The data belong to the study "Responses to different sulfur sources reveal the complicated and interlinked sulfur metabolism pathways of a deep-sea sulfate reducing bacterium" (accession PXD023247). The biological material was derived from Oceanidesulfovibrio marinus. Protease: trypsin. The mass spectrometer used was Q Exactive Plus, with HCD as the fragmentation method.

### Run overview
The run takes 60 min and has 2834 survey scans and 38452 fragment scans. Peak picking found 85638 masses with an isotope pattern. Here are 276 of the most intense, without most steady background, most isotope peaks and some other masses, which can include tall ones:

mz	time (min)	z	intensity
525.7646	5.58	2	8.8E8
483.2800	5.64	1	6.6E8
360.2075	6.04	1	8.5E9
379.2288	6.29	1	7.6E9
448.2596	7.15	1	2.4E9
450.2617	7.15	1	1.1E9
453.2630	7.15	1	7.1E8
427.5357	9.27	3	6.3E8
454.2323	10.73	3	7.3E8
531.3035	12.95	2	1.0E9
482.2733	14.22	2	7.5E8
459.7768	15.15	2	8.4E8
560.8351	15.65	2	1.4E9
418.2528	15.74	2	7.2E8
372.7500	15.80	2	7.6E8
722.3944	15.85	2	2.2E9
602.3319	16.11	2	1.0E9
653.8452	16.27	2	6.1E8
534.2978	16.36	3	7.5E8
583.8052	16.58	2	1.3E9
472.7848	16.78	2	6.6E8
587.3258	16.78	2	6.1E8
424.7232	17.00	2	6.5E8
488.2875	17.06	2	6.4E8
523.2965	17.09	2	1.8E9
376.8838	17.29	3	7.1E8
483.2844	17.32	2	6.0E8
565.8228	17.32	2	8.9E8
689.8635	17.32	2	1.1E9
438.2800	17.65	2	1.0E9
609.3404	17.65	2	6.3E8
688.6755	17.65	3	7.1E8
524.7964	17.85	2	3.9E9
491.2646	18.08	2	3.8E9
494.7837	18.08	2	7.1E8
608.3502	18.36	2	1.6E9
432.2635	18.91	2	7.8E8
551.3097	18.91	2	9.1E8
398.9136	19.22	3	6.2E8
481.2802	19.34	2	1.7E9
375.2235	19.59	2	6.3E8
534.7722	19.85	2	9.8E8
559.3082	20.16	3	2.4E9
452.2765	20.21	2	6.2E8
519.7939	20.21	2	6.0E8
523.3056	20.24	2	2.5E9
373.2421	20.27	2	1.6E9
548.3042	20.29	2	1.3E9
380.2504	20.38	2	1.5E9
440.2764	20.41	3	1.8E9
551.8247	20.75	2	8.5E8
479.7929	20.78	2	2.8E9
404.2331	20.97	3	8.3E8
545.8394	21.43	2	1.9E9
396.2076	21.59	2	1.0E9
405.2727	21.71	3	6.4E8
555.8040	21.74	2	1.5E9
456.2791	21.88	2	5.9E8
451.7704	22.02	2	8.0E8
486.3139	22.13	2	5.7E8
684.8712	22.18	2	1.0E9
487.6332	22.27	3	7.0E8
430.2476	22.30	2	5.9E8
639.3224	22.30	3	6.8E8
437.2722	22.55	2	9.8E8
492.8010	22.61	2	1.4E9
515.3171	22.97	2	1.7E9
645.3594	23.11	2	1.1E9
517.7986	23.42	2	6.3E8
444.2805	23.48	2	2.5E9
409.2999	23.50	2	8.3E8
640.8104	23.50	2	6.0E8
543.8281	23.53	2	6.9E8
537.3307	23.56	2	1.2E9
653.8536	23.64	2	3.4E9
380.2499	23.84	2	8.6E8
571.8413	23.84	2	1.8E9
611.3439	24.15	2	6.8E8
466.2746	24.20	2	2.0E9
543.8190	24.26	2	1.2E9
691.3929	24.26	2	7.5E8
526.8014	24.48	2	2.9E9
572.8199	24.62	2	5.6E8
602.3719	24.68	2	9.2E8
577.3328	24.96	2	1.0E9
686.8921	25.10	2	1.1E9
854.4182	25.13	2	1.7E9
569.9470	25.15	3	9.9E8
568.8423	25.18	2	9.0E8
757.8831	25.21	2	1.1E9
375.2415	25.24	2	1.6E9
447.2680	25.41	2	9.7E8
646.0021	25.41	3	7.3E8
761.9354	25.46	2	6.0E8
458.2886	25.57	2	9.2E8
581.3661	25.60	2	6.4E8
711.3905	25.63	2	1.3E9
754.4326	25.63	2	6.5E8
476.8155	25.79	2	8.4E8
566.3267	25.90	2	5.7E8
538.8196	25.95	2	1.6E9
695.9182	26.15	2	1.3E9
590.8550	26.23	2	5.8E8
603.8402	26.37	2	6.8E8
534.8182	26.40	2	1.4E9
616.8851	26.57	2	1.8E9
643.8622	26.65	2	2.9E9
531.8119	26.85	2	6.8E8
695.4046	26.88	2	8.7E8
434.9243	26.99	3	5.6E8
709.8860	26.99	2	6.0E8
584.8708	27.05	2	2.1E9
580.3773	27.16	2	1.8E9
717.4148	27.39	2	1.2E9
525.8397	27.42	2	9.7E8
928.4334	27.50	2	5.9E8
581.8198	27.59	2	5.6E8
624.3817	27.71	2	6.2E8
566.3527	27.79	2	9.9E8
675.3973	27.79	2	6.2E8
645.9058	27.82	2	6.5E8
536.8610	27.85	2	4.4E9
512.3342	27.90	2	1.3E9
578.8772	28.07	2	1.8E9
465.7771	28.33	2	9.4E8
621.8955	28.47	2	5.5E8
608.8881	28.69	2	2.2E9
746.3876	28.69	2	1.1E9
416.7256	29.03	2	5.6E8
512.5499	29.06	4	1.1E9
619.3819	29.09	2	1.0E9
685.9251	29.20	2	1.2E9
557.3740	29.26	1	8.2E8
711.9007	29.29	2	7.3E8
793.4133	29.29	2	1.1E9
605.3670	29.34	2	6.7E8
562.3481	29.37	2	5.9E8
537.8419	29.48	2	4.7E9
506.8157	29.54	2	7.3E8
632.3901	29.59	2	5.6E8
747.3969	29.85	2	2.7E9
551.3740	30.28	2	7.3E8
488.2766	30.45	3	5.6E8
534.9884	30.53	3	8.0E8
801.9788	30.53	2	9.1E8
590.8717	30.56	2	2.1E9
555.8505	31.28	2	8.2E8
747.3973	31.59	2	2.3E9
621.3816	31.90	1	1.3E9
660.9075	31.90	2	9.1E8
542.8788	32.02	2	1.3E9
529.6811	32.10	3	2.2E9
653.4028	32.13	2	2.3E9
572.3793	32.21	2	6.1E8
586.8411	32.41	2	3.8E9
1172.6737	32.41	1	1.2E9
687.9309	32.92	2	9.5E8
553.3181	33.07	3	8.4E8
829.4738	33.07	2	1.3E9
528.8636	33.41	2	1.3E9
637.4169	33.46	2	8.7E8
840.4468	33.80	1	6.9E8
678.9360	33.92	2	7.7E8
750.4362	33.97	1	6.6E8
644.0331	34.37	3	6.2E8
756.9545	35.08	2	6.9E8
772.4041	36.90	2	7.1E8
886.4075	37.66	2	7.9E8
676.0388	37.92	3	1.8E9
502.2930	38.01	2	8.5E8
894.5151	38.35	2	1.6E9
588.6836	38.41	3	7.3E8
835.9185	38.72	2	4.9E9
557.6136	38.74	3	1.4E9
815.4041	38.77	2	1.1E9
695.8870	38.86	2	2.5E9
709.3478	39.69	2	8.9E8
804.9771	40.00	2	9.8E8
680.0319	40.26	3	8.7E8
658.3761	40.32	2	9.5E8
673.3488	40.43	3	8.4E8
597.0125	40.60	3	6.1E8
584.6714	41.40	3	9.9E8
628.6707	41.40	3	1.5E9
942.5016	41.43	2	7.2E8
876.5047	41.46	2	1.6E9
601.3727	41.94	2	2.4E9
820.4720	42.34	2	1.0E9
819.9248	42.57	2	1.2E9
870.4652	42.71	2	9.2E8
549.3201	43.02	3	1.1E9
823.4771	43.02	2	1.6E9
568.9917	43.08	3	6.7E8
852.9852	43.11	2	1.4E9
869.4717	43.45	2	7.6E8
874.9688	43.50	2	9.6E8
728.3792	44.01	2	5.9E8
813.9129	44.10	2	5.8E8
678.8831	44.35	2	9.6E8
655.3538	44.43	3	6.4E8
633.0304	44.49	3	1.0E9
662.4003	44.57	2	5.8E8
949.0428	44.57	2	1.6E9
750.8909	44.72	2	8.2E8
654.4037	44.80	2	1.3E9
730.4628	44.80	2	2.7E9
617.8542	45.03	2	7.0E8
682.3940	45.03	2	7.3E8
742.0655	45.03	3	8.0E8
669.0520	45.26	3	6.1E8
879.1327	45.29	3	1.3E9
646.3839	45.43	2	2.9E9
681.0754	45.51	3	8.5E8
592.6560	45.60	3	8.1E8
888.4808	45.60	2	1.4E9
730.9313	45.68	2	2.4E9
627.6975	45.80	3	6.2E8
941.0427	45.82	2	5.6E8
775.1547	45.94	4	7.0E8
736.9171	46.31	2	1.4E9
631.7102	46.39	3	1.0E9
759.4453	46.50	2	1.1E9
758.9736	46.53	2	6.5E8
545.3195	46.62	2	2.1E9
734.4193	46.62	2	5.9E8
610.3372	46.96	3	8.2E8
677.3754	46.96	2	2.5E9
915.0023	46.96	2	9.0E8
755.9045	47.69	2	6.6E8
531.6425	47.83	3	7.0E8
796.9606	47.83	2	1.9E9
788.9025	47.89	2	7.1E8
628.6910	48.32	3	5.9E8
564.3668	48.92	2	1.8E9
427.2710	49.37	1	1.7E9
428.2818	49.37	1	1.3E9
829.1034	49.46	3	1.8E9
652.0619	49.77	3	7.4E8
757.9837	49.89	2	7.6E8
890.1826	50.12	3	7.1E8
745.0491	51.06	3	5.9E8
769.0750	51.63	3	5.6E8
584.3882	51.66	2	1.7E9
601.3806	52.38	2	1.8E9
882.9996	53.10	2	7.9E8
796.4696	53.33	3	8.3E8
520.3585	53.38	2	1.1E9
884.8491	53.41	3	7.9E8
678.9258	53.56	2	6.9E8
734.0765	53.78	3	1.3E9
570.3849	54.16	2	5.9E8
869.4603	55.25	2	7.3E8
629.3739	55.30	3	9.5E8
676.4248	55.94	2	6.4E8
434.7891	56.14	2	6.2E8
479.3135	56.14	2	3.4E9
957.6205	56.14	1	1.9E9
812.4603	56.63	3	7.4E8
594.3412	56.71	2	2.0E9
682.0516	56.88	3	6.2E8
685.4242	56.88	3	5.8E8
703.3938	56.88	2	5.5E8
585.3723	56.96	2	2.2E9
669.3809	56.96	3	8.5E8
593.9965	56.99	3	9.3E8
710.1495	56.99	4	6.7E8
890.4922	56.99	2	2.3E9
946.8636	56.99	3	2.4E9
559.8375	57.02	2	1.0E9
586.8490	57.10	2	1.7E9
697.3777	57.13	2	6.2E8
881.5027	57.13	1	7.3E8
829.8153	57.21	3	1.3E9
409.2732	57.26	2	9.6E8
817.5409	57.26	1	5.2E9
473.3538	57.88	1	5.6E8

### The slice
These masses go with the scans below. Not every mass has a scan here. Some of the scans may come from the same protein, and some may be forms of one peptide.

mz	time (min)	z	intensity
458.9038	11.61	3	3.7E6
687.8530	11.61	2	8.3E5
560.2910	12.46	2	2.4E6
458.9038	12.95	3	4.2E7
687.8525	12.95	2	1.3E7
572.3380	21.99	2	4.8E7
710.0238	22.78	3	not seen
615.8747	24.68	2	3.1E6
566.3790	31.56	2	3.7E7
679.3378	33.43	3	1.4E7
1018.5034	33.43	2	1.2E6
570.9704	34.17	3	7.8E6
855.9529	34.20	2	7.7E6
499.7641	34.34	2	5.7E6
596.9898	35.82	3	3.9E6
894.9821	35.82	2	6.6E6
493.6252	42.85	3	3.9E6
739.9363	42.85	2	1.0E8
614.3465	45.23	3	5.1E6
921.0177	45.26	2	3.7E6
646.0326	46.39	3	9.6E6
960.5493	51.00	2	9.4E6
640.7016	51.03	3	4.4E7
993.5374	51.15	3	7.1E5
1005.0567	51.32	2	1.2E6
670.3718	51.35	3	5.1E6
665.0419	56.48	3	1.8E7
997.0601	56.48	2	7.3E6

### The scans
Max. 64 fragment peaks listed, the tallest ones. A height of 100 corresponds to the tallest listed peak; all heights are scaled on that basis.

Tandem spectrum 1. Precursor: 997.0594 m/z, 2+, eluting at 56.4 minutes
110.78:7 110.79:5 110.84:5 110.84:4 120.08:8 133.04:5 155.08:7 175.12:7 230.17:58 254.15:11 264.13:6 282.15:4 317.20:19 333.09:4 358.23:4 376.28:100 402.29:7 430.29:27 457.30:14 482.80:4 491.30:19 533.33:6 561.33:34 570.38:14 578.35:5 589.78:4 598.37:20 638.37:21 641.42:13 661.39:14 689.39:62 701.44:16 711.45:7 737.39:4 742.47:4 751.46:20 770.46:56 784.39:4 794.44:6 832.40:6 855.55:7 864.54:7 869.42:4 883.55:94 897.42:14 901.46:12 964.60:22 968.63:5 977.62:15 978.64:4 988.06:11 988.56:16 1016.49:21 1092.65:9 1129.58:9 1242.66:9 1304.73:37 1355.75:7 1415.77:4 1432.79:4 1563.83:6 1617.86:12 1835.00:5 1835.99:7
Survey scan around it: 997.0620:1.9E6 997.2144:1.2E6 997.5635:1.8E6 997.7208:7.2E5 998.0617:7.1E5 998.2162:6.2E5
Fragment annotation: 376.28 (y(1)) | 689.39 (b(4)) | 230.17 (whole tag) | 1304.73 (y(9)) | 561.33 (b(3)) | 430.29 (b(2)) | 638.37 (y(3)) | 1016.49 (b(7)) | 751.46 (y(4)) | 317.20 (b(1)) | 491.30 (y(2)) | 977.62 (y(6)) | 661.39 (a(4)) | 901.46 (b(6)) | 1092.65 (y(7)) | 1129.58 (b(8)) | 1242.66 (b(9)) | 120.08 (F immonium) | 402.29 (a(2)) | 864.54 (y(5)) | 1355.75 (b(10)) | 1563.83 (y(11)) | 533.33 (a(3)) | 1415.77 (y(10)-NH3) | 1432.79 (y(10))
Top hit: [+229.1629]-SLMQPDDLILFDK[+229.1629] [99%]
Source protein: Pyridoxal phosphate-dependent aminotransferase family protein (DQK91_13205, A0A6P1ZG08)

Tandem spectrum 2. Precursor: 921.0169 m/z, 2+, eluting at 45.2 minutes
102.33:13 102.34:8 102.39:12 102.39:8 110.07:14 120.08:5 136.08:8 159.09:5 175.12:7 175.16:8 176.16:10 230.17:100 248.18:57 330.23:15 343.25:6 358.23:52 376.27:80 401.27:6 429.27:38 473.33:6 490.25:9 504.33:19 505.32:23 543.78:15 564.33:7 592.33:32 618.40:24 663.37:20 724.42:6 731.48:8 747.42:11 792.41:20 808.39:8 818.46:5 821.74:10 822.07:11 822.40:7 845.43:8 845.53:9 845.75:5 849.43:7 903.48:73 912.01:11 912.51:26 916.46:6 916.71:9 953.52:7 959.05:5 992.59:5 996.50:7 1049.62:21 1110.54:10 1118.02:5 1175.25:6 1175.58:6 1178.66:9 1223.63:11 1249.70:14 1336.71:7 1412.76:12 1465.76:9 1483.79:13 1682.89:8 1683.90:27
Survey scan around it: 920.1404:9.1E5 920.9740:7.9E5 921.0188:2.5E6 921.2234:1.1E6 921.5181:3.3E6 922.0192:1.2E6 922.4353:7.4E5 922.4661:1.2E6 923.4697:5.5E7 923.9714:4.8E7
Fragment annotation: 230.17 (whole tag) | 376.27 (y(1)) | 358.23 (b(1)) | 429.27 (b(2)) | 592.33 (b(3)) | 912.51 (p-NH3++) | 618.40 (y(3)) | 505.32 (y(2)) | 1049.62 (y(7)) | 663.37 (b(4)) | 792.41 (b(5)) | 330.23 (a(1)) | 1249.70 (y(9)) | 1483.79 (y(11)) | 1412.76 (y(10)) | 1223.63 (b(9)) | 912.01 (p-H2O++) | 1110.54 (b(8)) | 1178.66 (y(8)) | 1465.76 (b(11)) | 845.53 (y(5)) | 731.48 (y(4)) | 136.08 (Y immonium) | 996.50 (b(7)) | 1336.71 (b(10)) | 849.43 (b(6)) | 564.33 (a(3)) | 401.27 (a(2)) | 120.08 (F immonium) | 992.59 (y(6))
Top hit: [+229.1629]-QAYAEGFNILEK[+229.1629] [99%]
Source protein: Decarboxylating 6-phosphogluconate dehydrogenase (gnd, A0A6P1ZBD4)

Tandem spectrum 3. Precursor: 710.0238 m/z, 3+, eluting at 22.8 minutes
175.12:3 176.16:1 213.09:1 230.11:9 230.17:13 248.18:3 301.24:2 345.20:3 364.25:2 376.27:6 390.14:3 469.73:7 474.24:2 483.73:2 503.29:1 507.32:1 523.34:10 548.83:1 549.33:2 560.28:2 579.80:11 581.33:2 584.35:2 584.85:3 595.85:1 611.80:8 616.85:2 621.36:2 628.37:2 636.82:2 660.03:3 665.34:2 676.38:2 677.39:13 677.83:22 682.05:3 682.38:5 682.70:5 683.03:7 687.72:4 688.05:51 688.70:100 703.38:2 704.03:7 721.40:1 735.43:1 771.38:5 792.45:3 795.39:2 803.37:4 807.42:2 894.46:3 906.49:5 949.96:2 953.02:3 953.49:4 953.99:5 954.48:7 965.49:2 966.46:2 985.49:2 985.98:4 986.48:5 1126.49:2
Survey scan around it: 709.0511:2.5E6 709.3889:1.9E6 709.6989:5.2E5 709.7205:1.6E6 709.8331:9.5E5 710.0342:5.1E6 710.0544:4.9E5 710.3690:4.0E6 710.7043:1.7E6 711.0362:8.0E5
Fragment annotation: nothing assigned
Top hit: unidentified

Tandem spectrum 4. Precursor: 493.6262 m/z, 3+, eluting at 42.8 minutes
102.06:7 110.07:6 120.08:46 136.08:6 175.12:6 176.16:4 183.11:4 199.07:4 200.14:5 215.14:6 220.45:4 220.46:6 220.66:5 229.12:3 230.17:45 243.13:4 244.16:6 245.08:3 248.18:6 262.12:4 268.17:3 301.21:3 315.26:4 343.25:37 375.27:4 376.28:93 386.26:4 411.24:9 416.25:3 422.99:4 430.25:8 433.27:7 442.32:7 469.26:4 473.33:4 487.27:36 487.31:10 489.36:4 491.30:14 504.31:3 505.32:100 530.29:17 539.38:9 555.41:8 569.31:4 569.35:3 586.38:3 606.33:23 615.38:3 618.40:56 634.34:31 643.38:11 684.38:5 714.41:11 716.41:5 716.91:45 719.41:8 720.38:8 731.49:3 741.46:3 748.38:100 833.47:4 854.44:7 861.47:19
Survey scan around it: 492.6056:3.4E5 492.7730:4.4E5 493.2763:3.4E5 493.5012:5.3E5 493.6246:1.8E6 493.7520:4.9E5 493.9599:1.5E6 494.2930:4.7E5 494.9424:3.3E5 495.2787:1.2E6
Against scan 2, the neutral mass is about 362.16 Da lighter. Shared peaks include that scan's y(1), y(2), y(3) and y(4). Shifted by that mass: that scan's b(4) to 301.21 (b(1) here), b(5) to 430.25 (b(2) here), b(6) to 487.27 (b(3) here), b(7) to 634.34 (b(4) here), b(8) to 748.38 (b(5) here).
Fragment annotation: 748.38 (b(5)) | 505.32 (y(2)) | 376.28 (y(1)) | 618.40 (y(3)) | 120.08 (F immonium) | 230.17 (whole tag) | 487.27 (b(3)) | 634.34 (b(4)) | 861.47 (b(6)) | 487.31 (y(2)-H2O) | 430.25 (b(2)) | 720.38 (a(5)) | 102.06 (E immonium) | 215.14 (internal LE-CO) | 244.16 (y(2)-H2O++) | 833.47 (a(6)) | 243.13 (internal LE) | 262.12 (internal FN) | 469.26 (b(3)-H2O) | 731.49 (y(4)) | 301.21 (b(1))
Top hit: [+229.1629]-AEGFNILEK[+229.1629] [99%]
Source protein: Decarboxylating 6-phosphogluconate dehydrogenase (gnd, A0A6P1ZBD4)

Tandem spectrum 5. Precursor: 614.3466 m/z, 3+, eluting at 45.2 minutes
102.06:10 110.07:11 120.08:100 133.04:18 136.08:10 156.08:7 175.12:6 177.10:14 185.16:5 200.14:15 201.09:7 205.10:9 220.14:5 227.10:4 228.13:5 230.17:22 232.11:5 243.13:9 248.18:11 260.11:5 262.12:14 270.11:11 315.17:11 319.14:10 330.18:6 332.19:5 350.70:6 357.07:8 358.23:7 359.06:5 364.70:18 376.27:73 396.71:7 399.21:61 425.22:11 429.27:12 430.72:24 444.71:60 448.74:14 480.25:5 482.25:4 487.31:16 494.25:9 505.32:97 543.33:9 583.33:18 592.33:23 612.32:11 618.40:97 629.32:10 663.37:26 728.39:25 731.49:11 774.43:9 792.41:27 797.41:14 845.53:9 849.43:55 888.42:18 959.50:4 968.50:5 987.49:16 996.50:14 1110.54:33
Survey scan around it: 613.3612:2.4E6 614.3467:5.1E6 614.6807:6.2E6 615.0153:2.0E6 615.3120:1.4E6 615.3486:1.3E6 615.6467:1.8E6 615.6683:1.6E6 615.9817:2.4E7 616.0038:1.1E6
The same neutral mass as scan 2, at another charge and at about the same time. The peaks in common include scan 2's b(6), b(7), b(8), y(1), y(2), y(3), y(4) and y(5).
Fragment annotation: 120.08 (F immonium) | 505.32 (y(2)) | 618.40 (y(3)) | 376.27 (y(1)) | 849.43 (b(6)) | 1110.54 (b(8)) | 792.41 (b(5)) | 663.37 (b(4)) | 592.33 (b(3)) | 230.17 (whole tag) | 487.31 (y(2)-H2O) | 200.14 (internal NI-CO) | 262.12 (internal FN) | 177.10 (internal GF-CO) | 996.50 (b(7)) | 429.27 (b(2)) | 731.49 (y(4)) | 102.06 (E immonium) | 136.08 (Y immonium) | 319.14 (internal GFN) | 845.53 (y(5)) | 243.13 (internal LE) | 205.10 (internal GF) | 358.23 (b(1)) | 201.09 (internal AE) | 968.50 (a(7)) | 228.13 (internal NI)
Top hit: [+229.1629]-QAYAEGFNILEK[+229.1629] [99%]
Source protein: Decarboxylating 6-phosphogluconate dehydrogenase (gnd, A0A6P1ZBD4)

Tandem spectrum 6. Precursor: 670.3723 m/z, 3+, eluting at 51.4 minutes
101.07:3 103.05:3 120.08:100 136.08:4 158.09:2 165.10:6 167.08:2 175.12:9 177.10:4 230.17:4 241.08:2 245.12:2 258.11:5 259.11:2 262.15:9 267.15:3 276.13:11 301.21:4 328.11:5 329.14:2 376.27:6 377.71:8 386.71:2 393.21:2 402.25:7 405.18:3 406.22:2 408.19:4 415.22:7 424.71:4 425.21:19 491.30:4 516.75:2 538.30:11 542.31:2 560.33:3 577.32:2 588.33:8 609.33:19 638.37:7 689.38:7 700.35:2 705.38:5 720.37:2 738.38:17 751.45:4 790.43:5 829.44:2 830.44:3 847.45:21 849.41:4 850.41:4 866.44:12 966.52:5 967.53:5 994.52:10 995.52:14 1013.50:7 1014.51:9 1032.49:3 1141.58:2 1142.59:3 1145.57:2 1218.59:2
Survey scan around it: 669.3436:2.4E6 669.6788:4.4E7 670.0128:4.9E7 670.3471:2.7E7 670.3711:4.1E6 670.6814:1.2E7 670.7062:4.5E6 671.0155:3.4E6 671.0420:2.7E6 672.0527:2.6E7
Against scan 1, this peptide measures about 15.99 Da heavier. Recurring here: that scan's y(1), y(2), y(3) and y(4). Shifted by that mass: scan 1's b(3) to 577.32, b(4) to 705.38, b(7) to 1032.49, b(8) to 1145.57.
Fragment annotation: 120.08 (F immonium) | 638.37 (y(3)) | 376.27 (y(1)) | 328.11 (internal PDD) | 705.38 (b(4)) | 491.30 (y(2)) | 751.45 (y(4)) | 230.17 (whole tag) | 101.07 (Q immonium) | 1032.49 (b(7)) | 1145.57 (b(8)) | 577.32 (b(3))
Top hit: [+229.1629]-SLM[+15.9949]QPDDLILFDK[+229.1629] [99%]
Source protein: Pyridoxal phosphate-dependent aminotransferase family protein (DQK91_13205, A0A6P1ZG08)
Likely co-fragmented peptide: [+229.1629]-ATWTTGFFQEAIYSR, charge 3, m/z 669.68; its peaks: 175.12 (y(1)) | 262.15 (y(2)) | 402.25 (b(2)) | 425.21 (y(3)) | 538.30 (y(4)) | 588.33 (b(3)) | 609.33 (y(5)) | 689.38 (b(4)) | 738.38 (y(6)) | 790.43 (b(5)) | 847.45 (b(6)) | 866.44 (y(7)) | 994.52 (b(7)) | 1013.50 (y(8)) | 1141.58 (b(8))

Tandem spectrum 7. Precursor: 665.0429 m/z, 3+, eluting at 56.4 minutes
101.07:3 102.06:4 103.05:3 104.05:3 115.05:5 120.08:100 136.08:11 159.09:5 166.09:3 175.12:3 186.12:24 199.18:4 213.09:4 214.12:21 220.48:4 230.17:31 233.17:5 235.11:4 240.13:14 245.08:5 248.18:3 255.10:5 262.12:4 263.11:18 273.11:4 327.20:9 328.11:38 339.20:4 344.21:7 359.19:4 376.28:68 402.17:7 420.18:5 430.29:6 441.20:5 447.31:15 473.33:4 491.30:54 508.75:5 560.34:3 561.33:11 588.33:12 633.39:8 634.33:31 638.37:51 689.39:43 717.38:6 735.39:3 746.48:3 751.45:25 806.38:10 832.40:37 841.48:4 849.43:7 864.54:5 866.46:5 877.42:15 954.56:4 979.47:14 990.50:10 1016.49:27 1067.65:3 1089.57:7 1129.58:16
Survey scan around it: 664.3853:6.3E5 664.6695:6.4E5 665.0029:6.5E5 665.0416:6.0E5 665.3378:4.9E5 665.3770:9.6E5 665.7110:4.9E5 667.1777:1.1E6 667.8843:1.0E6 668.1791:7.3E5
Same neutral mass as scan 1, in a different charge state and at about the same time. The peaks in common include that scan's b(4), b(7), b(8), y(1), y(2), y(3), y(4) and y(5).
Fragment annotation: 120.08 (F immonium) | 376.28 (y(1)) | 491.30 (y(2)) | 638.37 (y(3)) | 689.39 (b(4)) | 328.11 (internal PDD) | 230.17 (whole tag) | 1016.49 (b(7)) | 751.45 (y(4)) | 1129.58 (b(8)) | 561.33 (b(3)) | 430.29 (b(2)) | 441.20 (internal PDDL) | 864.54 (y(5)) | 213.09 (internal PD) | 104.05 (M immonium) | 101.07 (Q immonium)
Top hit: [+229.1629]-SLMQPDDLILFDK[+229.1629] [99%]
Source protein: Pyridoxal phosphate-dependent aminotransferase family protein (DQK91_13205, A0A6P1ZG08)
Likely co-fragmented peptide: [+229.1629]-GGPFEDFFNNFDK[+229.1629], charge 3, m/z 664.67; its peaks: 344.21 (b(2)) | 588.33 (b(4)) | 717.38 (b(5)) | 832.40 (b(6)) | 866.46 (y(5)) | 979.47 (b(7))

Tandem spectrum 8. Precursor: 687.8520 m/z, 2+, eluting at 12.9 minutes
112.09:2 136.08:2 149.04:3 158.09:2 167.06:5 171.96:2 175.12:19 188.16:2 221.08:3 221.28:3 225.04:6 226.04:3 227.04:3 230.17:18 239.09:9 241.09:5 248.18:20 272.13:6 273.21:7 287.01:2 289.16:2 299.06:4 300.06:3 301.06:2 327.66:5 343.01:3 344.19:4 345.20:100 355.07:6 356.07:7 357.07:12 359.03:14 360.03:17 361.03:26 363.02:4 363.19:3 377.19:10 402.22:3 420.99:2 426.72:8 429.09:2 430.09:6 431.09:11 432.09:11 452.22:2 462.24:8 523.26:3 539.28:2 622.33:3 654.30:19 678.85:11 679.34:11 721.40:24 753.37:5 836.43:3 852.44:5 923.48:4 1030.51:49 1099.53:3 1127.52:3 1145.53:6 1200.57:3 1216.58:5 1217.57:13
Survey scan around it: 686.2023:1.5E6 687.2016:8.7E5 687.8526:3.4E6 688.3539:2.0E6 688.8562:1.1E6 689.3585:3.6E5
Fragment annotation: 345.20 (b(1)) | 1030.51 (y(9)) | 721.40 (y(6)) | 175.12 (y(1)) | 654.30 (b(4)) | 230.17 (whole tag) | 679.34 (p-NH3++) | 678.85 (p-H2O++) | 377.19 (b(5)++) | 426.72 (b(6)++) | 462.24 (b(7)++) | 272.13 (y(2)-NH3) | 753.37 (b(5)) | 852.44 (b(6)) | 923.48 (b(7)) | 523.26 (y(4)) | 1200.57 (b(9)) | 836.43 (y(7)) | 402.22 (b(2)) | 622.33 (y(5)) | 289.16 (y(2)) | 136.08 (Y immonium) | 539.28 (b(3)) | 158.09 (y(1)-NH3) | 452.22 (y(3)) | 112.09 (R-NH3 immonium)
Top hit: [+229.1629]-N[+0.9840]GHDVVAYNR [99%]
Source protein: Decarboxylating 6-phosphogluconate dehydrogenase (gnd, A0A6P1ZBD4)

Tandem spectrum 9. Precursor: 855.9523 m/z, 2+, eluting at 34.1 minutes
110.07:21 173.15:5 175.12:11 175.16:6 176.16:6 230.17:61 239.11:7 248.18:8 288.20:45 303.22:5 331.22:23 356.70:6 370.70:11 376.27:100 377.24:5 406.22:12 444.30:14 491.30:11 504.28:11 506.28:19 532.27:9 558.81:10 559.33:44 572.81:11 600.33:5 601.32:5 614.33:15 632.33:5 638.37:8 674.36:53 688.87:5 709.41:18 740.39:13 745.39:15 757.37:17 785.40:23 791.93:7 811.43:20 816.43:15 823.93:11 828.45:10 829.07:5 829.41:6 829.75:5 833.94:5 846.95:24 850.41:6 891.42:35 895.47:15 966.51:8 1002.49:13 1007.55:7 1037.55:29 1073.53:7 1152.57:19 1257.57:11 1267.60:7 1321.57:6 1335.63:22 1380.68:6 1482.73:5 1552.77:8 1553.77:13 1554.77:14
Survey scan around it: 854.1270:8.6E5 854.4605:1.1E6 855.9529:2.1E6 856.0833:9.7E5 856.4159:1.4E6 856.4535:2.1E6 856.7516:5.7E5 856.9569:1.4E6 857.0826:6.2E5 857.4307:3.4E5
Fragment annotation: 376.27 (y(1)) | 230.17 (whole tag) | 674.36 (b(4)) | 559.33 (b(3)) | 1037.55 (y(8)) | 846.95 (p-H2O++) | 331.22 (b(1)) | 1335.63 (b(11)) | 1152.57 (y(9)) | 709.41 (y(4)) | 895.47 (y(6)) | 745.39 (b(5)) | 816.43 (b(6)) | 444.30 (b(2)) | 1002.49 (b(8)) | 491.30 (y(2)) | 966.51 (y(7)) | 638.37 (y(3)) | 1267.60 (y(10)) | 1073.53 (b(9)) | 1380.68 (y(11)) | 303.22 (a(1))
Top hit: [+229.1629]-TLDDAAGEAFDK[+229.1629] [99%]
Source protein: tRNA N6-adenosine threonylcarbamoyltransferase (tsaD, A0ABX6NC96)
Likely co-fragmented peptide: [+229.1629]-FEPHAPVHTPM[+15.9949]ADPFDEDLR, charge 3, m/z 856.08; its peaks: 175.12 (y(1)) | 288.20 (y(2)) | 506.28 (b(2)) | 532.27 (y(4)) | 740.39 (b(4)) | 811.43 (b(5)) | 891.42 (y(7)) | 1007.55 (b(7)) | 1321.57 (y(11))

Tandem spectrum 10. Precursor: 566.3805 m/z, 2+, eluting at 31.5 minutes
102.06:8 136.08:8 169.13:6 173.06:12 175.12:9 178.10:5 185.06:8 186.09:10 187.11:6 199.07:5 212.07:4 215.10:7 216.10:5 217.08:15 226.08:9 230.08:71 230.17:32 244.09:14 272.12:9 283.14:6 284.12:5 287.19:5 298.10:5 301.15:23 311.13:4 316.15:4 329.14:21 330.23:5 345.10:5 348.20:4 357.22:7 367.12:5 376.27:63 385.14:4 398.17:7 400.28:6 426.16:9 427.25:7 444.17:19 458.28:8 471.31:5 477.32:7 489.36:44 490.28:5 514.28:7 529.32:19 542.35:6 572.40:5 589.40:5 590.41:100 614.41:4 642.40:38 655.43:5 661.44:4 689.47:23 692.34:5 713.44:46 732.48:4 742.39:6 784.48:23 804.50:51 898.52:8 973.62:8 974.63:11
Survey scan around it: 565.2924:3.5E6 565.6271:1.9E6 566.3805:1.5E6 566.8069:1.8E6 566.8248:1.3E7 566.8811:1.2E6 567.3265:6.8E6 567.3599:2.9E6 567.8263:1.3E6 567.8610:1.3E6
Fragment annotation: 590.41 (y(3)) | 376.27 (y(1)) | 230.17 (whole tag) | 477.32 (y(2)) | 542.35 (b(4)) | 400.28 (b(2)) | 655.43 (b(5)) | 572.40 (y(3)-H2O) | 287.19 (b(1)) | 471.31 (b(3)) | 732.48 (y(5)) | 661.44 (y(4))
Top hit: [+229.1629]-GLAAITK[+229.1629] [85%] / other [15%]
Source protein: Metal ABC transporter ATP-binding protein (DQK91_17455, A0A6P1ZFS0)
Likely co-fragmented peptide: [+229.1629]-IDALAANES, charge 2, m/z 566.81; its peaks: 458.28 (b(2)) | 529.32 (b(3)) | 642.40 (b(4)) | 713.44 (b(5)) | 784.48 (b(6)) | 898.52 (b(7))

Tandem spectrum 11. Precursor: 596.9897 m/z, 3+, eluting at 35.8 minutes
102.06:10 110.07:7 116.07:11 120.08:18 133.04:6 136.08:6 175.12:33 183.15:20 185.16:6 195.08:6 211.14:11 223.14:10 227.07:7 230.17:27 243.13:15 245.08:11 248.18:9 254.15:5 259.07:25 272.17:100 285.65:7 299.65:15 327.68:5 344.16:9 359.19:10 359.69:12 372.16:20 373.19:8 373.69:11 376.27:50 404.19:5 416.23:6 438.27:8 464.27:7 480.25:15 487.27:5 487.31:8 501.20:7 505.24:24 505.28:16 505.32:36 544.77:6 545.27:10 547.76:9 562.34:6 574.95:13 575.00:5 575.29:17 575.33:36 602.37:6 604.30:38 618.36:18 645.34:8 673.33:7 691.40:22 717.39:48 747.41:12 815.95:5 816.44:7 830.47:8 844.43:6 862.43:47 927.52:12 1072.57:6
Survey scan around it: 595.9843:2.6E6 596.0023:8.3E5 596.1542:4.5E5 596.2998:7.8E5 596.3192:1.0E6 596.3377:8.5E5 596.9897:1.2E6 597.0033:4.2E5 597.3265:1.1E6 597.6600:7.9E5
Fragment annotation: 717.39 (y(6)) | 862.43 (b(6)) | 604.30 (y(5)) | 175.12 (y(1)) | 230.17 (whole tag) | 505.24 (y(4)) | 618.36 (b(4)) | 505.28 (b(3)) | 747.41 (b(5)) | 927.52 (y(8)) | 102.06 (E immonium) | 830.47 (y(7)) | 464.27 (y(8)++) | 844.43 (b(6)-H2O) | 1072.57 (b(8)) | 404.19 (y(3)) | 487.27 (b(3)-H2O)
Top hit: [+229.1629]-STSIEDPILVTNDR [99%]
Source protein: Phosphate starvation-inducible protein PhoH (DQK91_19915, A0A6P1ZCR4)

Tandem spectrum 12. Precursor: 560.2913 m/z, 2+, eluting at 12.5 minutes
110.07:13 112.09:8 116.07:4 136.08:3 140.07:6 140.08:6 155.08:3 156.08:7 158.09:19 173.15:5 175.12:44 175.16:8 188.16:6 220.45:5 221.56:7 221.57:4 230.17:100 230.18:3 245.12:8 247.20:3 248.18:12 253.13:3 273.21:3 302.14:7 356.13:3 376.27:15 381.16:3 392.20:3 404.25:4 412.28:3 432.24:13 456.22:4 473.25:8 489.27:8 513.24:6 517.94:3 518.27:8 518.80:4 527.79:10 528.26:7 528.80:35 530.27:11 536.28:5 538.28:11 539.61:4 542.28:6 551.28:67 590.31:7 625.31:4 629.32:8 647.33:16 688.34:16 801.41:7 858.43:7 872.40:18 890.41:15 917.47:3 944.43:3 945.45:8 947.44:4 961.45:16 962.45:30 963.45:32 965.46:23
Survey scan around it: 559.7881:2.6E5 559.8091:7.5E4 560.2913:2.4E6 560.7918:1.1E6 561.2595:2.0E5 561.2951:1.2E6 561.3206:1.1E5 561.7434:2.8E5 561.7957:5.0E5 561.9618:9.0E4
Fragment annotation: 230.17 (whole tag) | 551.28 (p-H2O++) | 175.12 (y(1)) | 158.09 (y(1)-NH3) | 647.33 (b(4)) | 688.34 (y(8)) | 432.24 (b(1)) | 530.27 (y(6)) | 112.09 (R-NH3 immonium) | 945.45 (b(8)) | 489.27 (b(2)) | 473.25 (y(5)) | 629.32 (b(4)-H2O) | 245.12 (y(2)-NH3) | 858.43 (b(7)) | 590.31 (b(3)) | 302.14 (y(3)-NH3) | 801.41 (b(6)) | 513.24 (y(6)-NH3) | 456.22 (y(5)-NH3) | 404.25 (a(1)) | 917.47 (a(8))
Top hit: [+229.1629]-W[+15.9949]GTGPGGSR [90%]
Source protein: Pyridoxal phosphate-dependent aminotransferase family protein (DQK91_13205, A0A6P1ZG08)

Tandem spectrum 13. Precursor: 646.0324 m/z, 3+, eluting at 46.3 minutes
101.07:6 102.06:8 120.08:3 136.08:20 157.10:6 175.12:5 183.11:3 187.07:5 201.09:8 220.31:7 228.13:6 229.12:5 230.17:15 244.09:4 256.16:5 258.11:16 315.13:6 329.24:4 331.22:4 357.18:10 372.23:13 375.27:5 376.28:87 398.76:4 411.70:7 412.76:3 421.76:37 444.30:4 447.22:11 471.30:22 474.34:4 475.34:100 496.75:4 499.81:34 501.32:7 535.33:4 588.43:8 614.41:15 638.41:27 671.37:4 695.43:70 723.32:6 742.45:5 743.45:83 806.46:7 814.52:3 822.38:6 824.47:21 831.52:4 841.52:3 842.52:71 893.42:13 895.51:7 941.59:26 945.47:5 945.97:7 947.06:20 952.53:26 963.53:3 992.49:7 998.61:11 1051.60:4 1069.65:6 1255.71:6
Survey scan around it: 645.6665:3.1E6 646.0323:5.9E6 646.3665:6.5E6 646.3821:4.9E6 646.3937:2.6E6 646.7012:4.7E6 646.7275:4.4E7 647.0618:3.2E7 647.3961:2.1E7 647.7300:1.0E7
Fragment annotation: 475.34 (y(2)) | 376.28 (y(1)) | 230.17 (whole tag) | 893.42 (b(7)) | 357.18 (internal LDQ) | 588.43 (y(3)) | 992.49 (b(8)) | 723.32 (b(5)) | 101.07 (Q immonium) | 822.38 (b(6)) | 831.52 (y(5))
Top hit: [+229.1629]-SM[+15.9949]SGDVAVLDQLVK[+229.1629] [99%]
Source protein: Pyridoxal phosphate-dependent aminotransferase family protein (DQK91_13205, A0A6P1ZG08)

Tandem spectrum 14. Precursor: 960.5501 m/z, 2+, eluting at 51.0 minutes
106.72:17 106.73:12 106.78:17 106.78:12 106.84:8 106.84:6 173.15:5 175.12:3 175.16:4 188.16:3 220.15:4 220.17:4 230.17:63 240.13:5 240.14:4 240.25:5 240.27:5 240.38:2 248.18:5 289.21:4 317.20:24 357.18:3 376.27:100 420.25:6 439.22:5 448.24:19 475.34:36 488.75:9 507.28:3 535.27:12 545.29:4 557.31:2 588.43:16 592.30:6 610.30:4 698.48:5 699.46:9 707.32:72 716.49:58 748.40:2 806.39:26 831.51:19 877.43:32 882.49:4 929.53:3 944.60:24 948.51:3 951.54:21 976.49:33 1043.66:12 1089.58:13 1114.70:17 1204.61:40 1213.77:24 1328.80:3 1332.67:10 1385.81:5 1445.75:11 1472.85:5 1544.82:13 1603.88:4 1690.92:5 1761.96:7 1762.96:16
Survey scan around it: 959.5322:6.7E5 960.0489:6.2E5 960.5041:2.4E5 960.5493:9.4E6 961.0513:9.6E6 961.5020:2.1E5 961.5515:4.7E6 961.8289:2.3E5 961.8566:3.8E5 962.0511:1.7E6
Compared with scan 13, this peptide measures about 15.99 Da lighter. The peaks in common include that scan's y(1), y(2), y(3) and y(5). Moved by the same mass: scan 13's b(5) to 707.32, b(6) to 806.39, b(7) to 877.43, b(8) to 976.49.
Fragment annotation: 376.27 (y(1)) | 707.32 (b(5)) | 230.17 (whole tag) | 716.49 (y(4)) | 1204.61 (b(10)) | 475.34 (y(2)) | 976.49 (b(8)) | 877.43 (b(7)) | 806.39 (b(6)) | 1213.77 (y(9)) | 317.20 (b(1)) | 944.60 (y(6)) | 951.54 (p-H2O++) | 448.24 (b(2)) | 831.51 (y(5)) | 1114.70 (y(8)) | 588.43 (y(3)) | 1089.58 (b(9)) | 1544.82 (b(13)) | 535.27 (b(3)) | 1043.66 (y(7)) | 1445.75 (b(12)) | 1332.67 (b(11)) | 699.46 (y(4)-NH3) | 420.25 (a(2)) | 592.30 (b(4)) | 1385.81 (y(11)) | 1472.85 (y(12)) | 698.48 (y(4)-H2O) | 289.21 (a(1)) | 1603.88 (y(13)) | 357.18 (internal LDQ) | 507.28 (a(3)) | 948.51 (a(8)) | 1328.80 (y(10))
Top hit: [+229.1629]-SMSGDVAVLDQLVK[+229.1629] [99%]
Source protein: Pyridoxal phosphate-dependent aminotransferase family protein (DQK91_13205, A0A6P1ZG08)

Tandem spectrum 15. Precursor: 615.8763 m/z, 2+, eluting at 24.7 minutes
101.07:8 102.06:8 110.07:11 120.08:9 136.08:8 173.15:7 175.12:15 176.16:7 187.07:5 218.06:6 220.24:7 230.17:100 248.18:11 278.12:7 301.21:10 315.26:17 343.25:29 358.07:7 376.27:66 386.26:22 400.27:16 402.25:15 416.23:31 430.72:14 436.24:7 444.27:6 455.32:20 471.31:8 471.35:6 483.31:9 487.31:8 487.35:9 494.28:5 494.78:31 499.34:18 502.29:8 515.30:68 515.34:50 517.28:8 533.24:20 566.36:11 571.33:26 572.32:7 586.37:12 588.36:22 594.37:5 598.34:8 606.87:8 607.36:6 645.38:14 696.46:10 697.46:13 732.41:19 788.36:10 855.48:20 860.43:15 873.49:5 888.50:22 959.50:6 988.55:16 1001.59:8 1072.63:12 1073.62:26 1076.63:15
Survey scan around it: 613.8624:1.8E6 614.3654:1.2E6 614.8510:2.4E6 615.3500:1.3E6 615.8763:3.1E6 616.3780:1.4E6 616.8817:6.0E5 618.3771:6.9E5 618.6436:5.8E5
Fragment annotation: 230.17 (whole tag) | 376.27 (y(1)) | 343.25 (b(1)) | 571.33 (y(3)-NH3) | 588.36 (y(3)) | 888.50 (y(7)) | 855.48 (b(7)) | 732.41 (y(5)) | 499.34 (b(3)) | 315.26 (a(1)) | 400.27 (b(2)) | 645.38 (y(4)) | 586.37 (b(4)) | 606.87 (p-H2O++) | 436.24 (y(7)-NH3++) | 607.36 (p-NH3++) | 471.35 (a(3))
Top hit: [+229.1629]-IGVSGPDK[+229.1629] [99%]
Source protein: Gamma-glutamyl-gamma-aminobutyrate hydrolase family protein (DQK91_09530, A0A6P1ZHN4)

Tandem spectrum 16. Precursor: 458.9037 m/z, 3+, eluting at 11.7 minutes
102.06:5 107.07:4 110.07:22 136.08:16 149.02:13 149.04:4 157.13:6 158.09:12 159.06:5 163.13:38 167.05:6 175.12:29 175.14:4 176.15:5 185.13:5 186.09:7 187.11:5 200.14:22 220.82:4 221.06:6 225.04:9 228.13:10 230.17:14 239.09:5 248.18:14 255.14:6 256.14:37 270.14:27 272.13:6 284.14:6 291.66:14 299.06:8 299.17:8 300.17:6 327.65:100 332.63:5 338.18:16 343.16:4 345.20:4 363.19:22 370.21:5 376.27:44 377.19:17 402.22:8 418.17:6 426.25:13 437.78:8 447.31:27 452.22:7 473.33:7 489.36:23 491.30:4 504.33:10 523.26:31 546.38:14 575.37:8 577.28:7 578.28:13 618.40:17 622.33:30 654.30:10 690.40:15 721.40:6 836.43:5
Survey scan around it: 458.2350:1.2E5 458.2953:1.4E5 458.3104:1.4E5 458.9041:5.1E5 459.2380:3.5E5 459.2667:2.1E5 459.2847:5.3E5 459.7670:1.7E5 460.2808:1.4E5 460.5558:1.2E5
The same neutral mass as scan 8, in a different charge state. Recurring here: that scan's b(4), b(5)++, y(1), y(3), y(4), y(5), y(6) and y(7).
Fragment annotation: 327.65 (b(4)++) | 523.26 (y(4)) | 622.33 (y(5)) | 175.12 (y(1)) | 270.14 (b(3)++) | 110.07 (H immonium) | 377.19 (b(5)++) | 136.08 (Y immonium) | 230.17 (whole tag) | 158.09 (y(1)-NH3) | 654.30 (b(4)) | 402.22 (b(2)) | 452.22 (y(3)) | 721.40 (y(6)) | 272.13 (y(2)-NH3) | 836.43 (y(7)) | 345.20 (b(1))
Top hit: [+229.1629]-N[+0.9840]GHDVVAYNR [99%]
Source protein: Decarboxylating 6-phosphogluconate dehydrogenase (gnd, A0A6P1ZBD4)

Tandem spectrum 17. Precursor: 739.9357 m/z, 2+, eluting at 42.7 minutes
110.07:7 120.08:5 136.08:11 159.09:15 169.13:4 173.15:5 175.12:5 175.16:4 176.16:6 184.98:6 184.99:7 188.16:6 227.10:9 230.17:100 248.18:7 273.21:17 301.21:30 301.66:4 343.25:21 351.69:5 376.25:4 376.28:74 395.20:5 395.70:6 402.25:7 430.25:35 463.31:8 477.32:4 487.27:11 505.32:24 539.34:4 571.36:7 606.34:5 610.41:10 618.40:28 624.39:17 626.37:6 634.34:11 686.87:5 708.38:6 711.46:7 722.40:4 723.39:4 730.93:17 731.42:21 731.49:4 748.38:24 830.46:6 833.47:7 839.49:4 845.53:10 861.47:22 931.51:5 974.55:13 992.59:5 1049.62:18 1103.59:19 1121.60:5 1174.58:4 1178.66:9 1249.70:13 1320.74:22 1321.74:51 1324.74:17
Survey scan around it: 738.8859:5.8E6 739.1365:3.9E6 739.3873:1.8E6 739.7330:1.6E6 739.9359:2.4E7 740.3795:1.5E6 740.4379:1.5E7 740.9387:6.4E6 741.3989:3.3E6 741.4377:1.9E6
The same neutral mass as scan 4, in a different charge state and at about the same time. The peaks in common include scan 4's b(3), b(4), b(5), b(6), y(1), y(2), y(3) and y(4).
Fragment annotation: 230.17 (whole tag) | 376.28 (y(1)) | 430.25 (b(2)) | 301.21 (b(1)) | 618.40 (y(3)) | 748.38 (b(5)) | 505.32 (y(2)) | 861.47 (b(6)) | 731.42 (p-NH3++) | 1103.59 (b(8)) | 1049.62 (y(7)) | 730.93 (p-H2O++) | 273.21 (a(1)) | 974.55 (b(7)) | 487.27 (b(3)) | 634.34 (b(4)) | 845.53 (y(5)) | 1178.66 (y(8)) | 402.25 (a(2)) | 833.47 (a(6)) | 606.34 (a(4)) | 120.08 (F immonium) | 992.59 (y(6)) | 731.49 (y(4))
Top hit: [+229.1629]-AEGFNILEK[+229.1629] [99%]
Source protein: Decarboxylating 6-phosphogluconate dehydrogenase (gnd, A0A6P1ZBD4)

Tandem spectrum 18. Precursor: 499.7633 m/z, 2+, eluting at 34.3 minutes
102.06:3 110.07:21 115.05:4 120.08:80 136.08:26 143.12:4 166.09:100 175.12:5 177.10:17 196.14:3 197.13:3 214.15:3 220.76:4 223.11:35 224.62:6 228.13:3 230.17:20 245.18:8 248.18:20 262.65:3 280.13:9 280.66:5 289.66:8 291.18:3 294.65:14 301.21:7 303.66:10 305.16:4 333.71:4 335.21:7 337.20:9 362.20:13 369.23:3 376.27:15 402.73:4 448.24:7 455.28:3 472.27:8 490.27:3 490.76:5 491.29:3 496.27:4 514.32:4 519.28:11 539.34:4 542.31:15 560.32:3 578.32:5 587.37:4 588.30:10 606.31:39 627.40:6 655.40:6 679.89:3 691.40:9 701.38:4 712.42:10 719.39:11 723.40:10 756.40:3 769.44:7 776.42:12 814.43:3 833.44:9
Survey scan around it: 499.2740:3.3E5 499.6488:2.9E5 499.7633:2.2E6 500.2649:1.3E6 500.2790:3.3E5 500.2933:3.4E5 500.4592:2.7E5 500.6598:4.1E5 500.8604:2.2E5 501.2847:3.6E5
Fragment annotation: 166.09 (y(1)) | 120.08 (F immonium) | 606.31 (b(4)) | 223.11 (y(2)) | 230.17 (whole tag) | 542.31 (b(4)-CH4SO) | 776.42 (b(6)) | 519.28 (b(3)) | 719.39 (b(5)) | 588.30 (b(4)-H2O) | 712.42 (b(6)-CH4SO) | 691.40 (a(5)) | 280.13 (y(3)) | 833.44 (b(7)) | 769.44 (b(7)-CH4SO) | 301.21 (b(1)) | 448.24 (b(2)) | 655.40 (b(5)-CH4SO) | 490.76 (p-H2O++) | 578.32 (a(4)) | 115.05 (internal GG) | 701.38 (b(5)-H2O) | 455.28 (b(3)-CH4SO) | 228.13 (internal IGG)
Top hit: [+229.1629]-AM[+15.9949]ASIGGF [99%]
Source protein: Pyridoxal phosphate-dependent aminotransferase family protein (DQK91_13205, A0A6P1ZG08)

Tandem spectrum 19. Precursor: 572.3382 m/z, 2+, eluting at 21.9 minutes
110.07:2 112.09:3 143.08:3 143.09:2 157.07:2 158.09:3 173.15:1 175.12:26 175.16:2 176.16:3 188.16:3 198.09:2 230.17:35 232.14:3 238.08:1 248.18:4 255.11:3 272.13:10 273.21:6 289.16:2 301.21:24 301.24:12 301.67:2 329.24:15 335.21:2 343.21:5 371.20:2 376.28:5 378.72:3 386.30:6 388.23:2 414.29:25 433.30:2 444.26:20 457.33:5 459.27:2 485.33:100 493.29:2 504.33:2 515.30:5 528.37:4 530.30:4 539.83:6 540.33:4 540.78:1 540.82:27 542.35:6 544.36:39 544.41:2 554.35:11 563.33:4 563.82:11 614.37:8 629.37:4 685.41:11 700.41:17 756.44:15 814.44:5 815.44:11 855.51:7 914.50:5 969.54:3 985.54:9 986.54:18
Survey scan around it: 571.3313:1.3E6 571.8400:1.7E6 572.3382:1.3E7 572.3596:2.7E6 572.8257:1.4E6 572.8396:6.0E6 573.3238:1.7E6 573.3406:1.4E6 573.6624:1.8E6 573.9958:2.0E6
Fragment annotation: 230.17 (whole tag) | 175.12 (y(1)) | 444.26 (b(2)) | 700.41 (y(7)) | 756.44 (b(6)) | 329.24 (b(1)) | 301.24 (a(1)) | 563.82 (p-NH3++) | 815.44 (y(8)) | 685.41 (b(5)) | 272.13 (y(2)-NH3) | 614.37 (b(4)) | 855.51 (b(7)) | 515.30 (b(3)) | 563.33 (p-H2O++) | 530.30 (y(5)) | 629.37 (y(6)) | 158.09 (y(1)-NH3) | 112.09 (R-NH3 immonium) | 459.27 (y(4)) | 289.16 (y(2)) | 371.20 (y(3)-NH3) | 388.23 (y(3))
Top hit: [+229.1629]-VDAVAAVNR [99%]
Source protein: Metal ABC transporter ATP-binding protein (DQK91_17455, A0A6P1ZFS0)

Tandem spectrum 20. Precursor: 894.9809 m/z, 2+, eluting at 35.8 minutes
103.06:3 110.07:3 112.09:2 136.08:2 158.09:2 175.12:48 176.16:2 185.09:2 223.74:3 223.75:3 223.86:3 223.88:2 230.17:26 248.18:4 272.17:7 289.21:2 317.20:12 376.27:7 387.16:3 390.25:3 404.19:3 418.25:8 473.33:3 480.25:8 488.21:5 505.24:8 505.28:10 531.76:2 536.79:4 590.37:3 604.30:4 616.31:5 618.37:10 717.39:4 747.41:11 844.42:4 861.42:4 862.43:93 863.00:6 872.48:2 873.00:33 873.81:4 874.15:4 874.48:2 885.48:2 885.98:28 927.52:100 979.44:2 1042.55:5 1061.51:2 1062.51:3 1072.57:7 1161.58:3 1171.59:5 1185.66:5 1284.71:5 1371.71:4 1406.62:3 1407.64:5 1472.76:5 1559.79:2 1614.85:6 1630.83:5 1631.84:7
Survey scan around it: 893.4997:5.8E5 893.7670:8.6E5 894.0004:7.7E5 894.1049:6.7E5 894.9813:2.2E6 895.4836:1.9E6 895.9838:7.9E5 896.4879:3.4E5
Same neutral mass as scan 11, in a different charge state and at about the same time. Shared peaks include scan 11's b(6), b(8), y(1), y(3), y(4), y(5), y(6) and y(8).
Fragment annotation: 927.52 (y(8)) | 862.43 (b(6)) | 175.12 (y(1)) | 885.98 (p-H2O++) | 230.17 (whole tag) | 317.20 (b(1)) | 747.41 (b(5)) | 505.28 (b(3)) | 618.37 (b(4)) | 505.24 (y(4)) | 418.25 (b(2)) | 1072.57 (b(8)) | 1614.85 (b(13)) | 1284.71 (b(10)) | 1171.59 (y(10)) | 1472.76 (y(13)) | 1042.55 (y(9)) | 488.21 (y(4)-NH3) | 1185.66 (b(9)) | 717.39 (y(6)) | 1371.71 (y(12)) | 844.42 (b(6)-H2O) | 604.30 (y(5)) | 590.37 (a(4)) | 387.16 (y(3)-NH3) | 404.19 (y(3)) | 390.25 (a(2)) | 158.09 (y(1)-NH3) | 289.21 (a(1)) | 112.09 (R-NH3 immonium)
Top hit: [+229.1629]-STSIEDPILVTNDR [99%]
Source protein: Phosphate starvation-inducible protein PhoH (DQK91_19915, A0A6P1ZCR4)

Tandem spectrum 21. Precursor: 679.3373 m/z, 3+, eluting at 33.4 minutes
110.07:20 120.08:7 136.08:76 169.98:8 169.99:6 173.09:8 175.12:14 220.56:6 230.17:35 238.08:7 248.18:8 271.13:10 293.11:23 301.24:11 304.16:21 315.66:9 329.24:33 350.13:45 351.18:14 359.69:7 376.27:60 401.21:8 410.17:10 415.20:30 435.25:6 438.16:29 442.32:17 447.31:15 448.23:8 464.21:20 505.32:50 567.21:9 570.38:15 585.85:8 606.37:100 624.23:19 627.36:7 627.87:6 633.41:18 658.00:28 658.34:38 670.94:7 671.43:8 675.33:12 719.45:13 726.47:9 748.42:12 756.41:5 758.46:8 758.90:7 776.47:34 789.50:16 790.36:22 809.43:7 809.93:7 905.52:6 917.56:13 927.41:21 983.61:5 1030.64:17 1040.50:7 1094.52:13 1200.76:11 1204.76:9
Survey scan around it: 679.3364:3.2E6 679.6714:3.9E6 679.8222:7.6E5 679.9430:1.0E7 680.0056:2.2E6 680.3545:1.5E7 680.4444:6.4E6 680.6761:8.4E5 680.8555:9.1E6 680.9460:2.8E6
Fragment annotation: 658.34 (p-CH4SO+++ isotope) | 230.17 (whole tag) | 658.00 (p-CH4SO+++) | 790.36 (y(6)) | 927.41 (y(7)) | 304.16 (y(2)) | 110.07 (H immonium) | 464.21 (y(7)++) | 175.12 (y(1)) | 675.33 (y(5)) | 748.42 (b(5)) | 120.08 (F immonium) | 1040.50 (y(8))
Top hit: [+229.1629]-FLSGNM[+15.9949]TLHDELEER [90%]
Source protein: Pyridoxal phosphate-dependent aminotransferase family protein (DQK91_13205, A0A6P1ZG08)
Likely co-fragmented peptide: [+229.1629]-VIQGVSVAK[+229.1629], charge 2, m/z 679.94; its peaks: 376.27 (y(1)) | 442.32 (b(2)) | 447.31 (y(2)) | 570.38 (b(3)) | 633.41 (y(4)) | 726.47 (b(5)) | 789.50 (y(6)) | 917.56 (y(7)) | 983.61 (b(8)) | 1030.64 (y(8))

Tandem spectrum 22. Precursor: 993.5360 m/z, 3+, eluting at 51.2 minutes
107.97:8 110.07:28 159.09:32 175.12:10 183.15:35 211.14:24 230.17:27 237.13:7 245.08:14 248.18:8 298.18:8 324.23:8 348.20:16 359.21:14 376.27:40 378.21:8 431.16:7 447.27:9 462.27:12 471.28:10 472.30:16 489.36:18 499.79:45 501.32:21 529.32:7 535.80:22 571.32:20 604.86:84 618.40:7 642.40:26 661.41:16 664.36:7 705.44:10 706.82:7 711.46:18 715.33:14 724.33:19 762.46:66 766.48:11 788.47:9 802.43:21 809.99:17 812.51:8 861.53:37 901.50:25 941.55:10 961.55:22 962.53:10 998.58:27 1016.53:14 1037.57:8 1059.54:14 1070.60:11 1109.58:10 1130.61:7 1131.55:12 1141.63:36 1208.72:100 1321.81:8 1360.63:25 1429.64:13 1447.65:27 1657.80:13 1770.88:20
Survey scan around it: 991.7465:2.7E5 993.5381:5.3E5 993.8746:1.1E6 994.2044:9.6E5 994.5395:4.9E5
Fragment annotation: 1208.72 (y(9)) | 604.86 (y(9)++) | 762.46 (y(5)) | 499.79 (y(7)++) | 376.27 (y(1)) | 861.53 (y(6)) | 183.15 (internal PI-CO) | 110.07 (H immonium) | 230.17 (whole tag) | 1447.65 (b(11)) | 998.58 (y(7)) | 642.40 (b(4)) | 901.50 (b(6)) | 1360.63 (b(10)) | 211.14 (internal PI) | 501.32 (a(3)) | 802.43 (b(5)) | 1770.88 (b(14)) | 489.36 (y(2)) | 809.99 (y(13)++) | 472.30 (b(2)) | 348.20 (internal PIH) | 661.41 (y(10)++) | 1059.54 (b(17)++) | 359.21 (b(1)) | 1016.53 (b(7)) | 1429.64 (b(11)-H2O) | 1657.80 (b(13)) | 1131.55 (b(8)) | 766.48 (y(12)++) | 705.44 (y(4)) | 447.27 (internal PIHV) | 298.18 (internal SPI) | 1321.81 (y(10)) | 324.23 (internal PII) | 237.13 (internal HV) | 529.32 (b(3)) | 618.40 (y(3))
Top hit: [+229.1629]-EIGLC[+57.0215]VDDNDSPIIPIHVGSELK[+229.1629] [99%]
Source protein: Pyridoxal phosphate-dependent aminotransferase family protein (DQK91_13205, A0A6P1ZG08)

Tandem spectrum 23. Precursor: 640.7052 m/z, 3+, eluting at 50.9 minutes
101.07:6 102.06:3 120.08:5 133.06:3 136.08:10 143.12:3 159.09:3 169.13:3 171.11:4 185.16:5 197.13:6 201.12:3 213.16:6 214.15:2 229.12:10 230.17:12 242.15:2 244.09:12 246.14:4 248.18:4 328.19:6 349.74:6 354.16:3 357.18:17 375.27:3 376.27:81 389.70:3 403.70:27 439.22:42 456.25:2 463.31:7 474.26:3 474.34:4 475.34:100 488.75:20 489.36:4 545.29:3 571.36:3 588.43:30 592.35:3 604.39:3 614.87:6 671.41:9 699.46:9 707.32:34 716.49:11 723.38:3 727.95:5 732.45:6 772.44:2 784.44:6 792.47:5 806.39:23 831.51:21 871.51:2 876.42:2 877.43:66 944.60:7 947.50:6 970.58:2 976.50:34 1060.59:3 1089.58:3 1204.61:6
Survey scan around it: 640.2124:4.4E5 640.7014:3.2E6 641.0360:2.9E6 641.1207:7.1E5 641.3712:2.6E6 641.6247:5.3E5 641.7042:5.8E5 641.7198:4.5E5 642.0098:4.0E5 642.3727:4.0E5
Same neutral mass as scan 14, at another charge and at about the same time. Shared peaks include that scan's b(9), b(10), y(1), y(2), y(3), y(4), y(5) and y(6).
Fragment annotation: 475.34 (y(2)) | 376.27 (y(1)) | 877.43 (b(7)) | 976.50 (b(8)) | 707.32 (b(5)) | 588.43 (y(3)) | 806.39 (b(6)) | 831.51 (y(5)) | 357.18 (internal LDQ) | 244.09 (internal DQ) | 230.17 (whole tag) | 716.49 (y(4)) | 229.12 (internal LD) | 699.46 (y(4)-NH3) | 944.60 (y(6)) | 213.16 (internal VL) | 328.19 (internal VLD) | 1204.61 (b(10)) | 101.07 (Q immonium) | 185.16 (internal VL-CO) | 171.11 (internal VA) | 1089.58 (b(9)) | 201.12 (internal LD-CO) | 143.12 (internal VA-CO) | 456.25 (internal VLDQ) | 214.15 (internal QL-CO) | 242.15 (internal QL)
Top hit: [+229.1629]-SMSGDVAVLDQLVK[+229.1629] [90%]
Source protein: Pyridoxal phosphate-dependent aminotransferase family protein (DQK91_13205, A0A6P1ZG08)

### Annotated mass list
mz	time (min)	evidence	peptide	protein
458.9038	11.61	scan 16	[+229.1629]-N[+0.9840]GHDVVAYNR	gnd
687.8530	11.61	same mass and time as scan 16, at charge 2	[+229.1629]-N[+0.9840]GHDVVAYNR	gnd
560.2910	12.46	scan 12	[+229.1629]-W[+15.9949]GTGPGGSR	Pyridoxal phosphate-dependent aminotransferase family protein (A0A6P1ZG08)
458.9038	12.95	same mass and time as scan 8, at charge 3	[+229.1629]-N[+0.9840]GHDVVAYNR	gnd
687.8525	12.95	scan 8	[+229.1629]-N[+0.9840]GHDVVAYNR	gnd
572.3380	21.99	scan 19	[+229.1629]-VDAVAAVNR	Metal ABC transporter ATP-binding protein (A0A6P1ZFS0)
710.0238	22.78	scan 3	unknown	-
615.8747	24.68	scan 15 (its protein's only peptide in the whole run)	[+229.1629]-IGVSGPDK[+229.1629]	Gamma-glutamyl-gamma-aminobutyrate hydrolase family protein (A0A6P1ZHN4) (rests on one peptide)
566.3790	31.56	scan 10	[+229.1629]-GLAAITK[+229.1629]	Metal ABC transporter ATP-binding protein (A0A6P1ZFS0)
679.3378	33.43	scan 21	[+229.1629]-FLSGNM[+15.9949]TLHDELEER	Pyridoxal phosphate-dependent aminotransferase family protein (A0A6P1ZG08)
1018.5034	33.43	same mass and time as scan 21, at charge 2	[+229.1629]-FLSGNM[+15.9949]TLHDELEER	Pyridoxal phosphate-dependent aminotransferase family protein (A0A6P1ZG08)
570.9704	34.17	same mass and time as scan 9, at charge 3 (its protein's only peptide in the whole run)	[+229.1629]-TLDDAAGEAFDK[+229.1629]	tsaD (rests on one peptide)
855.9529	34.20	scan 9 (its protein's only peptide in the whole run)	[+229.1629]-TLDDAAGEAFDK[+229.1629]	tsaD (rests on one peptide)
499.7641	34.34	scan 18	[+229.1629]-AM[+15.9949]ASIGGF	Pyridoxal phosphate-dependent aminotransferase family protein (A0A6P1ZG08)
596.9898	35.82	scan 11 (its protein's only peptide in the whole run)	[+229.1629]-STSIEDPILVTNDR	Phosphate starvation-inducible protein PhoH (A0A6P1ZCR4) (rests on one peptide)
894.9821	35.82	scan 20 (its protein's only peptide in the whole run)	[+229.1629]-STSIEDPILVTNDR	Phosphate starvation-inducible protein PhoH (A0A6P1ZCR4) (rests on one peptide)
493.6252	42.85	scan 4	[+229.1629]-AEGFNILEK[+229.1629]	gnd
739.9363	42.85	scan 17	[+229.1629]-AEGFNILEK[+229.1629]	gnd
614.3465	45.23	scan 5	[+229.1629]-QAYAEGFNILEK[+229.1629]	gnd
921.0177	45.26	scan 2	[+229.1629]-QAYAEGFNILEK[+229.1629]	gnd
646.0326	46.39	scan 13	[+229.1629]-SM[+15.9949]SGDVAVLDQLVK[+229.1629]	Pyridoxal phosphate-dependent aminotransferase family protein (A0A6P1ZG08)
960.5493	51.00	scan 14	[+229.1629]-SMSGDVAVLDQLVK[+229.1629]	Pyridoxal phosphate-dependent aminotransferase family protein (A0A6P1ZG08)
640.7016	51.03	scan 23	[+229.1629]-SMSGDVAVLDQLVK[+229.1629]	Pyridoxal phosphate-dependent aminotransferase family protein (A0A6P1ZG08)
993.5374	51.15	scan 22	[+229.1629]-EIGLC[+57.0215]VDDNDSPIIPIHVGSELK[+229.1629]	Pyridoxal phosphate-dependent aminotransferase family protein (A0A6P1ZG08)
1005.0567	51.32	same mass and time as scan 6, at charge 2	[+229.1629]-SLM[+15.9949]QPDDLILFDK[+229.1629]	Pyridoxal phosphate-dependent aminotransferase family protein (A0A6P1ZG08)
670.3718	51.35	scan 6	[+229.1629]-SLM[+15.9949]QPDDLILFDK[+229.1629]	Pyridoxal phosphate-dependent aminotransferase family protein (A0A6P1ZG08)
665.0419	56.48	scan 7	[+229.1629]-SLMQPDDLILFDK[+229.1629]	Pyridoxal phosphate-dependent aminotransferase family protein (A0A6P1ZG08)
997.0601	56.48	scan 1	[+229.1629]-SLMQPDDLILFDK[+229.1629]	Pyridoxal phosphate-dependent aminotransferase family protein (A0A6P1ZG08)

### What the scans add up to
- Scans 1, 6, 7, 12, 13, 14, 18, 21, 22 and 23: 6 peptides of Pyridoxal phosphate-dependent aminotransferase family protein (DQK91_13205, A0A6P1ZG08). These scans cover residues 72-95, 121-133, 186-199, 247-254 and 317-339 of its 423 residues.
- Scans 2, 4, 5, 8, 16 and 17: 3 peptides of Decarboxylating 6-phosphogluconate dehydrogenase (gnd, A0A6P1ZBD4). These scans cover residues 22-31 and 185-196 of its 303 residues.
- Scans 10 and 19: 2 peptides of Metal ABC transporter ATP-binding protein (DQK91_17455, A0A6P1ZFS0). These scans cover residues 104-110 and 203-211 of its 271 residues.